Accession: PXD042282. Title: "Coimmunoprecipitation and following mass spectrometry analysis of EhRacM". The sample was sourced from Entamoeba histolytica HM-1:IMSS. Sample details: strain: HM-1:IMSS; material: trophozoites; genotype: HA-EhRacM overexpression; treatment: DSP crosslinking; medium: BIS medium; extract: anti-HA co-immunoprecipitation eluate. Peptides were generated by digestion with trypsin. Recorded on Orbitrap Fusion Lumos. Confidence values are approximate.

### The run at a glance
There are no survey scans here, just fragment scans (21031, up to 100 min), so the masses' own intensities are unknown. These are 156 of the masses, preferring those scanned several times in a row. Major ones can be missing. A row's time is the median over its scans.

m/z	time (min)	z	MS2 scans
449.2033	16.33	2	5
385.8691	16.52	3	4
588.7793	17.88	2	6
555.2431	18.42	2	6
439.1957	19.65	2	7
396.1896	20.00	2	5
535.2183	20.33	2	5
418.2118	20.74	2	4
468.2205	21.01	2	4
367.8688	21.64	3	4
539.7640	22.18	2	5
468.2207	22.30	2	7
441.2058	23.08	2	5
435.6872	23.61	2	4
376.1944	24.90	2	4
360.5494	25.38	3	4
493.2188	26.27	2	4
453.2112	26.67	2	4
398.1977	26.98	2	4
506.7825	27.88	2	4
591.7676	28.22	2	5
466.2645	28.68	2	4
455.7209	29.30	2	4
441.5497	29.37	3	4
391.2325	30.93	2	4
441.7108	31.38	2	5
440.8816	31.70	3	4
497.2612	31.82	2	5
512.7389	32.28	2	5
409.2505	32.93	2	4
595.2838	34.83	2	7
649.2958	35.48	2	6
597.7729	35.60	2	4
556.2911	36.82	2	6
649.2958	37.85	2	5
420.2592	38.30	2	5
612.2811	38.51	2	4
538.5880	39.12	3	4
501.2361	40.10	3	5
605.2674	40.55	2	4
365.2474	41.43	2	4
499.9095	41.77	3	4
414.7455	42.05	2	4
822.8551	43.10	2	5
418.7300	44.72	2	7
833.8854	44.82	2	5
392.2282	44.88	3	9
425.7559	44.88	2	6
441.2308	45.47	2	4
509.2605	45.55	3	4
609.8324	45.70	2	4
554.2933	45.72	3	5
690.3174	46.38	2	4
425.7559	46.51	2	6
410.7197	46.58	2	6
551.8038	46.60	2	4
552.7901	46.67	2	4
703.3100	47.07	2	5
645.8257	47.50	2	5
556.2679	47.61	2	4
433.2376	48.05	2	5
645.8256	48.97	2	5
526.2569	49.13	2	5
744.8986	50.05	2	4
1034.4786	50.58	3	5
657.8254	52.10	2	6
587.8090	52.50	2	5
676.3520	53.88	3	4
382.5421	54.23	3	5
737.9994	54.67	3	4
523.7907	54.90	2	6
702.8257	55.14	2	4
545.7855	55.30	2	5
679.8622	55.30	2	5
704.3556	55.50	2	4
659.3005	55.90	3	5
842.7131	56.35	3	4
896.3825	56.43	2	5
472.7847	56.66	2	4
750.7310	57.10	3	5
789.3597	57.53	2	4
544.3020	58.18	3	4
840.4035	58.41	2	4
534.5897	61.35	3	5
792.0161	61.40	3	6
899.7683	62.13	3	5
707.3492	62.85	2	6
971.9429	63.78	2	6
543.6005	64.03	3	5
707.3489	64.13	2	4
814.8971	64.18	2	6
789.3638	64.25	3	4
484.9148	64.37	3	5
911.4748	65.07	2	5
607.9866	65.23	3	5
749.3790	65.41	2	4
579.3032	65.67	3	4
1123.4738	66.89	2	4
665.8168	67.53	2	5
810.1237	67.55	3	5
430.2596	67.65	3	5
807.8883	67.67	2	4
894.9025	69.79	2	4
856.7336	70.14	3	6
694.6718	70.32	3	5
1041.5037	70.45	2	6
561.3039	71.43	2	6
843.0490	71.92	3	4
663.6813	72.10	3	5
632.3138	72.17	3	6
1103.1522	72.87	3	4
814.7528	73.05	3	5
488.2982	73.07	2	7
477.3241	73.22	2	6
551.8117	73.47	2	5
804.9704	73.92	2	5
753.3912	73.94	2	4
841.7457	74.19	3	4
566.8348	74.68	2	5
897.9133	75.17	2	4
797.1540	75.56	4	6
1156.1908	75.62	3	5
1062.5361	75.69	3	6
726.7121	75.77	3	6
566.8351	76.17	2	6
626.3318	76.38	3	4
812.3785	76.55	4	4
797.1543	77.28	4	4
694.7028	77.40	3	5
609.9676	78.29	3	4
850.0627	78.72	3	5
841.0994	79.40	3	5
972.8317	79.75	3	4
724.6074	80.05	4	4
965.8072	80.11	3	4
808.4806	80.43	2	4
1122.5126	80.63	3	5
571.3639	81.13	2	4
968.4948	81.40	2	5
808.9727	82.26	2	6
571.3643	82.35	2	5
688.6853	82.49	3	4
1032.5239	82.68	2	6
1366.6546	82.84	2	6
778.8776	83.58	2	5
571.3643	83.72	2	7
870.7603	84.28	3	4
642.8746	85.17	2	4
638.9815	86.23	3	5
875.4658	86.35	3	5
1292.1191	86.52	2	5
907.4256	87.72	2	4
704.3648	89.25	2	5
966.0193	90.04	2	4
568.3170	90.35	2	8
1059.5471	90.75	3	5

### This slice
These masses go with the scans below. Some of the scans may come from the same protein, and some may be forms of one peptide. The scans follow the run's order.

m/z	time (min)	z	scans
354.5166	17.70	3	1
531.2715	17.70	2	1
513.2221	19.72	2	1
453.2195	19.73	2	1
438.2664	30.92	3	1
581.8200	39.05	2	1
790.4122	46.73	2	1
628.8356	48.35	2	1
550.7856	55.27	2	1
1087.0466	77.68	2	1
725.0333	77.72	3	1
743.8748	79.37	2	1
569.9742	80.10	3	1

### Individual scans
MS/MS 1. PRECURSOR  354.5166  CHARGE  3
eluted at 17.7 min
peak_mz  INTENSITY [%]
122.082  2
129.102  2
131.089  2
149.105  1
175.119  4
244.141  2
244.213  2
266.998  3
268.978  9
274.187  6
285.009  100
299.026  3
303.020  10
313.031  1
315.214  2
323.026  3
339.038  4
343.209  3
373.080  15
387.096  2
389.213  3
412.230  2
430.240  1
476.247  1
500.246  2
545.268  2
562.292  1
Assignments:
ion	m/z
y1	175.119
y2	274.187
y3	389.213
b2	244.141
b3	343.209
b4	430.240
b5	545.268
y4-NH3	500.246
b4-H2O	412.230
a3	315.214
Top hit: RSVSDQDVR - high, 90%
Protein: Cell division cycle protein 48, putative (EHI_045120, C4LTC5)

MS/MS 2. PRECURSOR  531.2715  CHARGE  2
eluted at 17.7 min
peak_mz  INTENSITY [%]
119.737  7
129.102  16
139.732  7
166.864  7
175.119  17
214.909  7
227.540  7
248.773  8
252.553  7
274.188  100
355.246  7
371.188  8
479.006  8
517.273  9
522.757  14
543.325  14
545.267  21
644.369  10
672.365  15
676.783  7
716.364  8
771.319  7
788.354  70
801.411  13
The same neutral mass as scan 1, at another charge and at about the same time. Shared peaks include that scan's b5, y1 and y2.
Assignments:
ion	m/z
y1	175.119
y2	274.188
y4	517.273
b5	545.267
b7	788.354
precursor-NH3 2+	522.757
Top hit: RSVSDQDVR - high, 90%
Protein: Cell division cycle protein 48, putative (EHI_045120, C4LTC5)

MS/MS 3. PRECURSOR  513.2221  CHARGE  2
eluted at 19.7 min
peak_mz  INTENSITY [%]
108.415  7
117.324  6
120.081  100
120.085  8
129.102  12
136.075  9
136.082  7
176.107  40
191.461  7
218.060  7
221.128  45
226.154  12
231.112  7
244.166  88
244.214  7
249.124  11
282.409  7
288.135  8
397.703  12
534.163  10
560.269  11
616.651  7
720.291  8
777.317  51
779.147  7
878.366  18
Assignments:
ion	m/z
y2	244.166
y5	560.269
y6	720.291
y7	777.317
y8	878.366
b2	249.124
y1-H2O	129.102
y2-H2O	226.154
b2-H2O	231.112
b3-H2O	288.135
a2	221.128
int. GC[Carbamidomethyl]	218.060
imm. F	120.081
Top hit: FTGC[Carbamidomethyl]SNDPK - very high, 99%
Protein: Uncharacterized protein (EHI_035510, C4LXY2)

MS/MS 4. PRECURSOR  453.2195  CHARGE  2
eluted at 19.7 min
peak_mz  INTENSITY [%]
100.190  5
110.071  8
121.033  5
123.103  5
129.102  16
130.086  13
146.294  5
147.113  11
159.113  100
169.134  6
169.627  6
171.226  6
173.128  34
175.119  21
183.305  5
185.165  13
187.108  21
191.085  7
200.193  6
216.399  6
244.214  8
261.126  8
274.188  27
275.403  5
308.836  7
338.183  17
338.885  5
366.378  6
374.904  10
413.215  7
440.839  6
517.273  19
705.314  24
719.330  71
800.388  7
Compared with scan 1, the neutral mass is about 156.10 Da lighter. The peaks in common include that scan's y1 and y2. Moved by the same mass: that scan's b3 to 187.108 (b2 here).
Assignments:
ion	m/z
y1	175.119
y2	274.188
y4	517.273
y6	719.330
b2	187.108
y7-H2O	800.388
a2	159.113
Top hit: SVSDQDVR - very high, 98%
Protein: Cell division cycle protein 48, putative (EHI_045120, C4LTC5)

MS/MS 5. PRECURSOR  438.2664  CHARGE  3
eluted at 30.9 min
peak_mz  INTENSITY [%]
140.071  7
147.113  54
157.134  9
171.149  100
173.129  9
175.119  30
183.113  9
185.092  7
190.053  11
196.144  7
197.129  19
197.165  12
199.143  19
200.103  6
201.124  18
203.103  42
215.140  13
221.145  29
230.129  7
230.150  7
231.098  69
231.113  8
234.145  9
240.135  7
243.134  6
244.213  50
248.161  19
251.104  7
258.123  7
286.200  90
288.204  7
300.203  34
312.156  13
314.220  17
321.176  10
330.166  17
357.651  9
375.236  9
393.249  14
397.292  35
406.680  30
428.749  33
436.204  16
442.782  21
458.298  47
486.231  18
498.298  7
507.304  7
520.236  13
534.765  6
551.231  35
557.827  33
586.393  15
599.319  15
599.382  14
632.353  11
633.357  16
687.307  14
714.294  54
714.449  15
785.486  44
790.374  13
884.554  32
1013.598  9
Assignments:
ion	m/z
y1	147.113
y2	248.161
y4	458.298
y5	586.393
y6	714.449
y7	785.486
y7 2+	393.249
y8	884.554
y8 2+	442.782
y9	1013.598
y9 2+	507.304
y10 2+	557.827
b2	199.143
y2-H2O	230.150
y9-H2O 2+	498.298
a2	171.149
int. VTE-H2O	312.156
int. VTE	330.166
Top hit: VVTEVAQKPITK - very high, 99%
Protein: Uncharacterized protein (EHI_035510, C4LXY2)

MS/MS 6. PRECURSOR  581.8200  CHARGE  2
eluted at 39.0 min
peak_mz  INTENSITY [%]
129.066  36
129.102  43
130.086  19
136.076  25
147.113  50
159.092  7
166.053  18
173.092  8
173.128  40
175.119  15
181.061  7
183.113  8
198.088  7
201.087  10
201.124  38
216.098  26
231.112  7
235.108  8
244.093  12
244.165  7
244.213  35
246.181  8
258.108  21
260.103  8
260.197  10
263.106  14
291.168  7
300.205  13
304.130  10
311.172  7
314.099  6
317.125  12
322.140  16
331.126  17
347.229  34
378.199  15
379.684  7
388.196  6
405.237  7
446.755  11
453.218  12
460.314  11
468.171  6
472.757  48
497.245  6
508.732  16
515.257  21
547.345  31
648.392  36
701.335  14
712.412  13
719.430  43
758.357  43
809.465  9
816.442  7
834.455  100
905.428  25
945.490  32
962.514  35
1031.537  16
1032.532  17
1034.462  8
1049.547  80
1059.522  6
Assignments:
ion	m/z
y1	147.113
y2	246.181
y3	347.229
y4	460.314
y5	547.345
y6	648.392
y7	719.430
y8	834.455
y9	962.514
y10	1049.547
b2	201.124
y1-H2O	129.102
y1-NH3	130.086
y8-H2O	816.442
y9-NH3	945.490
y9-H2O 2+	472.757
y10-H2O	1031.537
b2-H2O	183.113
b3-H2O	311.172
a2	173.128
int. AT	173.092
int. SQ-H2O	198.088
int. SQ	216.098
int. QD	244.093
int. SQD	331.126
y10-H2O isotope	1032.532
Top hit: ISQDATSLTVK - very high, 99%
Protein: Uncharacterized protein (EHI_035510, C4LXY2)

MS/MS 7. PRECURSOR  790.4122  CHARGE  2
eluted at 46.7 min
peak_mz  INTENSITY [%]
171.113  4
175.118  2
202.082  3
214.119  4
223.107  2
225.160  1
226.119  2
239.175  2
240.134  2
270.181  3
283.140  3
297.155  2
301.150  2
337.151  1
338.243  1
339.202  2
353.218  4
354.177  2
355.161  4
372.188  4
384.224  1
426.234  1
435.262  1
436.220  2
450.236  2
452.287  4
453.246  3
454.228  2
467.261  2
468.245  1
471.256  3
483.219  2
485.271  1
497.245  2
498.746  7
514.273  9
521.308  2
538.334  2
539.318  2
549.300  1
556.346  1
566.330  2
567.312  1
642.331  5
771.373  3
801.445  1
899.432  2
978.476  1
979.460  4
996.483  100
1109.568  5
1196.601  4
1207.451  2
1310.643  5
Assignments:
ion	m/z
y1	175.118
y4	514.273
y5	642.331
y6	771.373
y7	899.432
y8	996.483
y8 2+	498.746
y9	1109.568
y10	1196.601
y11	1310.643
b2	171.113
b3	270.181
b4	384.224
b5	471.256
y4-NH3	497.245
y8-H2O	978.476
y8-NH3	979.460
b5-H2O	453.246
b5-NH3	454.228
b6-H2O	566.330
b6-NH3	567.312
int. NS	202.082
int. VN	214.119
int. PQ	226.119
int. VNS-H2O	283.140
int. VNS	301.150
int. PQE-H2O	337.151
int. IPQ	339.202
int. PQE	355.161
int. SIPQ	426.234
int. IPQE	468.245
int. PQEQ	483.219
Top hit: GLVNSIPQEQPNQR - very high, 99%
Protein: Cell division cycle protein 48, putative (EHI_045120, C4LTC5)

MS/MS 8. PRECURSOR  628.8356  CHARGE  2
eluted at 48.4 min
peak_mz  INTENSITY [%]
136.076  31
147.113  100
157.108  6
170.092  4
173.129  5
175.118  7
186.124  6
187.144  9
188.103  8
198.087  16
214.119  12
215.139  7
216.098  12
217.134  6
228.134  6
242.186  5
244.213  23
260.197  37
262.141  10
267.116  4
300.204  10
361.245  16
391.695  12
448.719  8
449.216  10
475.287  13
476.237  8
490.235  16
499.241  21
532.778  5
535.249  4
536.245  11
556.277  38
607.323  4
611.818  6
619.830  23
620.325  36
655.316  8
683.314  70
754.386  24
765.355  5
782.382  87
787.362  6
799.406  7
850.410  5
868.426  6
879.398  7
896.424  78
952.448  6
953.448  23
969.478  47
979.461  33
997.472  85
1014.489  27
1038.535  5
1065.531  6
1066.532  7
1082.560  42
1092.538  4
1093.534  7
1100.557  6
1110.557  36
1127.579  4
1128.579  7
Assignments:
ion	m/z
y1	147.113
y2	260.197
y3	361.245
y4	475.287
y9	1100.557
b3	449.216
b4	536.245
b5	683.314
b6	782.382
b6 2+	391.695
b7	896.424
b7 2+	448.719
b8	997.472
b8 2+	499.241
b9	1110.557
y2-H2O	242.186
y9-H2O	1082.560
b6-NH3	765.355
b7-NH3	879.398
b8-H2O	979.461
b8-H2O 2+	490.235
b9-H2O	1092.538
b9-NH3	1093.534
a5	655.316
a6	754.386
a7	868.426
a8	969.478
precursor-H2O 2+	619.830
precursor-NH3 2+	620.325
int. VN-CO	186.124
int. TL-CO	187.144
int. NT-CO	188.103
int. NT-H2O	198.087
int. VN	214.119
int. TL	215.139
int. NT	216.098
imm. Y	136.076
Top hit: RYESFVNTLK - very high, 99%
Protein: Cell division cycle protein 48, putative (EHI_045120, C4LTC5)

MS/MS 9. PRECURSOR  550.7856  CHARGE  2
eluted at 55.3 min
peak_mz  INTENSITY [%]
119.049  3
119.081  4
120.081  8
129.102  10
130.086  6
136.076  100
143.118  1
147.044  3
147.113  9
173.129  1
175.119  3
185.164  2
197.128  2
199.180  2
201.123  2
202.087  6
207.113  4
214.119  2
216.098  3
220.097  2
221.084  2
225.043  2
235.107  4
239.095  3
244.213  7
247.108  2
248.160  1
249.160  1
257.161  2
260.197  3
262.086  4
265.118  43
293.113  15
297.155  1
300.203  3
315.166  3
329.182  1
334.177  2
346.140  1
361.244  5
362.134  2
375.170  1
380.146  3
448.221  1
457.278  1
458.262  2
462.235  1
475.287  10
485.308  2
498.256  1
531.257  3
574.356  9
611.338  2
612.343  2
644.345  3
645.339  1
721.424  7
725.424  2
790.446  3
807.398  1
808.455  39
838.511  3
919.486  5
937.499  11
Compared with scan 8, this peptide measures about 156.10 Da lighter. The peaks in common include scan 8's y1, y2, y3 and y4. Moved by the same mass: scan 8's b3 to 293.113 (b2 here), b4 to 380.146 (b3 here).
Assignments:
ion	m/z
y1	147.113
y2	260.197
y3	361.244
y4	475.287
y5	574.356
y6	721.424
y7	808.455
y8	937.499
b2	293.113
b3	380.146
y1-H2O	129.102
y1-NH3	130.086
y4-H2O	457.278
y4-NH3	458.262
y7-H2O	790.446
y8-H2O	919.486
b3-H2O	362.134
a2	265.118
int. SF-CO	207.113
int. VN	214.119
int. NT	216.098
int. SF	235.107
int. VNT-H2O	297.155
int. VNT	315.166
int. NTL	329.182
int. SFV	334.177
int. SFVN	448.221
int. FVNT	462.235
imm. F	120.081
imm. Y	136.076
Top hit: YESFVNTLK - very high, 99%
Protein: Cell division cycle protein 48, putative (EHI_045120, C4LTC5)

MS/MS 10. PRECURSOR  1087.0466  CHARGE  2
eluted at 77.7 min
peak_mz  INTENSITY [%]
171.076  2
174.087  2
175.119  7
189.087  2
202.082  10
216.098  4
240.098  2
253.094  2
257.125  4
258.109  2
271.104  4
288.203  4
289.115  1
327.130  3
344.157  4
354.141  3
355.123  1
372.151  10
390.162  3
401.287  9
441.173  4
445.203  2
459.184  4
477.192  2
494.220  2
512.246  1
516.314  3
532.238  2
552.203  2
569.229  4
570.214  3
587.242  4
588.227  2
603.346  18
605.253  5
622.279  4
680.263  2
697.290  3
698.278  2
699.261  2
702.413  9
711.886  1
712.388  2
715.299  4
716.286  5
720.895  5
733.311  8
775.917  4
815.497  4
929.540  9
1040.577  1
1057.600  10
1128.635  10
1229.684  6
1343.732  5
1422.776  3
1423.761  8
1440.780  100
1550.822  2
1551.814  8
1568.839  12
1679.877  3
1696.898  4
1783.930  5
Assignments:
ion	m/z
y1	175.119
y2	288.203
y3	401.287
y4	516.314
y5	603.346
y6	702.413
y7	815.497
y8	929.540
y9	1057.600
y10	1128.635
y11	1229.684
y12	1343.732
y13	1440.780
y13 2+	720.895
y14	1568.839
y15	1696.898
y16	1783.930
b2	202.082
b3	289.115
b4	390.162
b5	477.192
b6	605.253
b7	733.311
y9-NH3	1040.577
y13-H2O	1422.776
y13-NH3	1423.761
y13-H2O 2+	711.886
y14-H2O	1550.822
y14-NH3	1551.814
y14-H2O 2+	775.917
y15-NH3	1679.877
b3-H2O	271.104
b4-H2O	372.151
b5-H2O	459.184
b6-H2O	587.242
b6-NH3	588.227
b7-H2O	715.299
b7-NH3	716.286
a2	174.087
int. ST-H2O	171.076
int. ST	189.087
int. SQ	216.098
int. QQ	257.125
int. SQQ	344.157
int. TSQQ	445.203
int. PNTAQ	512.246
y13-H2O 2+ isotope	712.388
Top hit: NSSTSQQPNTAQNLVSDLLR - very high, 99%
Protein: Cell division cycle protein 48, putative (EHI_045120, C4LTC5)

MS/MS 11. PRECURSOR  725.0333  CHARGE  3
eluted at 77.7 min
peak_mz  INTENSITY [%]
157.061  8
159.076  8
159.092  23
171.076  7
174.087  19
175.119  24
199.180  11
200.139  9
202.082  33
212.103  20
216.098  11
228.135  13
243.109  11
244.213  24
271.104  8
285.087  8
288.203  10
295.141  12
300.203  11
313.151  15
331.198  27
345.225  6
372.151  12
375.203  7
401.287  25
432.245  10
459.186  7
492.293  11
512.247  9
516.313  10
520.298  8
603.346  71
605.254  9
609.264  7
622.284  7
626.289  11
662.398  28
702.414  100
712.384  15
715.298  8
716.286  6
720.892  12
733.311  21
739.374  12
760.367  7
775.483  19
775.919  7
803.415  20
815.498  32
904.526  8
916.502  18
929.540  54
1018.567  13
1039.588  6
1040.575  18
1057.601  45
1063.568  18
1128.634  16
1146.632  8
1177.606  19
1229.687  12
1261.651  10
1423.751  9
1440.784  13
The same neutral mass as scan 10, in a different charge state and at about the same time. The peaks in common include scan 10's y6, y7, y8, y9, y10, y11, y13 and y13 2+.
Assignments:
ion	m/z
y1	175.119
y2	288.203
y3	401.287
y4	516.313
y5	603.346
y6	702.414
y7	815.498
y8	929.540
y9	1057.601
y10	1128.634
y11	1229.687
y13	1440.784
y13 2+	720.892
b2	202.082
b6	605.254
b7	733.311
y9-H2O	1039.588
y9-NH3	1040.575
y9-H2O 2+	520.298
y13-NH3	1423.751
y13-NH3 2+	712.384
y14-H2O 2+	775.919
b3-H2O	271.104
b4-H2O	372.151
b5-H2O	459.186
b7-H2O	715.298
b7-NH3	716.286
a2	174.087
int. NL-CO	200.139
int. PN	212.103
int. SQ	216.098
int. NL	228.135
int. QN	243.109
int. PNT-H2O	295.141
int. PNT	313.151
int. PNTAQ	512.247
int. PNTAQN	626.289
Top hit: NSSTSQQPNTAQNLVSDLLR - very high, 99%
Protein: Cell division cycle protein 48, putative (EHI_045120, C4LTC5)

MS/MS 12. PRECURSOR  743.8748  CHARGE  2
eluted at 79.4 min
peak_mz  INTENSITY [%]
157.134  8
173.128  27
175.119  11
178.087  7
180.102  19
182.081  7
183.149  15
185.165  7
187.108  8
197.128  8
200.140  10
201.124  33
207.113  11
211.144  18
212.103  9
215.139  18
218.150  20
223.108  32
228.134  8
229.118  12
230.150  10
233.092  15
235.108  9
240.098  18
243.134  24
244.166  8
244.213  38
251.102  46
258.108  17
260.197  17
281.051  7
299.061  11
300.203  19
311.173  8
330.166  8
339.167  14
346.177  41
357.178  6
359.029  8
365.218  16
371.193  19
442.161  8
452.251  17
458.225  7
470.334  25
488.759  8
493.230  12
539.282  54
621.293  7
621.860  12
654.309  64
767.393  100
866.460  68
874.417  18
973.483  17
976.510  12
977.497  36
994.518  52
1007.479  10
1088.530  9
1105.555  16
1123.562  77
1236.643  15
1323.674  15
Assignments:
ion	m/z
y2	218.150
y3	365.218
y4	452.251
y5	539.282
y6	654.309
y7	767.393
y8	866.460
y9	994.518
y10	1123.562
y11	1236.643
y12	1323.674
b2	251.102
b4	493.230
b5	621.293
y2-H2O	200.140
y2-NH3	201.124
y9-H2O	976.510
y9-NH3	977.497
y9-H2O 2+	488.759
y10-H2O	1105.555
b2-H2O	233.092
b3-H2O	346.177
a2	223.108
int. SF-CO	207.113
int. IE-CO	215.139
int. QV	228.134
int. ID	229.118
int. SF	235.108
int. EQ-H2O	240.098
int. IE	243.134
int. EQ	258.108
int. SIE	330.166
int. EQV-H2O	339.167
int. EQV	357.178
int. IEQ	371.193
int. SIEQ	458.225
Top hit: YSIEQVIDSSFAK - very high, 99%
Protein: non-specific serine/threonine protein kinase (EHI_183070, B1N2P4)

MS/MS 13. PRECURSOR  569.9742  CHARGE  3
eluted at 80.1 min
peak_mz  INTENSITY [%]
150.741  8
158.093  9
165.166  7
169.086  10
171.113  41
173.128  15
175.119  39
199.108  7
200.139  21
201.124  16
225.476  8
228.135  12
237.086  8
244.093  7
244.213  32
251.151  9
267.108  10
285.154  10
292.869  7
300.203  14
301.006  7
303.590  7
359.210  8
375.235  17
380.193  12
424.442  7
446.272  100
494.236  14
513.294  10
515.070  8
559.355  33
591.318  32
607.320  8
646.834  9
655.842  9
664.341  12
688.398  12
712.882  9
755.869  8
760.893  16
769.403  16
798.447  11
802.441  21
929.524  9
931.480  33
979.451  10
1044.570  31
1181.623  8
Assignments:
ion	m/z
y1	175.119
y3	375.235
y4	446.272
y5	559.355
y6	688.398
y7	802.441
y8	931.480
y9	1044.570
y10	1181.623
y10 2+	591.318
y11 2+	655.842
y13 2+	769.403
b2	171.113
b3	285.154
b6	664.341
y1-NH3	158.093
y11-H2O 2+	646.834
y13-NH3 2+	760.893
int. SL-CO	173.128
int. IN-CO	200.139
int. SL	201.124
int. IN	228.135
int. EN	244.093
int. HL	251.151
int. EH	267.108
int. LEH	380.193
int. NLEH	494.236
Top hit: GINLEHLENEIASLR - very high, 99%
Protein: non-specific serine/threonine protein kinase (EHI_183070, B1N2P4)

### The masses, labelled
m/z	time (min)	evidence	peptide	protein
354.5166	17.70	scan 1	RSVSDQDVR	Cell division cycle protein 48, putative (C4LTC5)
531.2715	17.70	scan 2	RSVSDQDVR	Cell division cycle protein 48, putative (C4LTC5)
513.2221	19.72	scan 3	FTGC[Carbamidomethyl]SNDPK	Uncharacterized protein (C4LXY2)
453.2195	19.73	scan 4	SVSDQDVR	Cell division cycle protein 48, putative (C4LTC5)
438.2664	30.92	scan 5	VVTEVAQKPITK	Uncharacterized protein (C4LXY2)
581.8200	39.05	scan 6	ISQDATSLTVK	Uncharacterized protein (C4LXY2)
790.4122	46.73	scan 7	GLVNSIPQEQPNQR	Cell division cycle protein 48, putative (C4LTC5)
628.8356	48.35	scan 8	RYESFVNTLK	Cell division cycle protein 48, putative (C4LTC5)
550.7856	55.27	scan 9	YESFVNTLK	Cell division cycle protein 48, putative (C4LTC5)
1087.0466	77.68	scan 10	NSSTSQQPNTAQNLVSDLLR	Cell division cycle protein 48, putative (C4LTC5)
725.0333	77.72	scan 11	NSSTSQQPNTAQNLVSDLLR	Cell division cycle protein 48, putative (C4LTC5)
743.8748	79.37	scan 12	YSIEQVIDSSFAK	non-specific serine/threonine protein kinase (B1N2P4)
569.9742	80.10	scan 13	GINLEHLENEIASLR	non-specific serine/threonine protein kinase (B1N2P4)

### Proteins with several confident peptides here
- Scans 1, 2, 4, 7, 8, 9, 10 and 11: 6 peptides of Cell division cycle protein 48, putative (EHI_045120, C4LTC5). These scans cover residues 725-743 and 747-780 of its 794 residues.
- Scans 3, 5 and 6: 3 peptides of Uncharacterized protein (EHI_035510, C4LXY2). These scans cover residues 82-101 and 124-135 of its 262 residues.
- Scans 12 and 13: 2 peptides of non-specific serine/threonine protein kinase (EHI_183070, B1N2P4). These scans cover residues 239-253 and 443-455 of its 947 residues.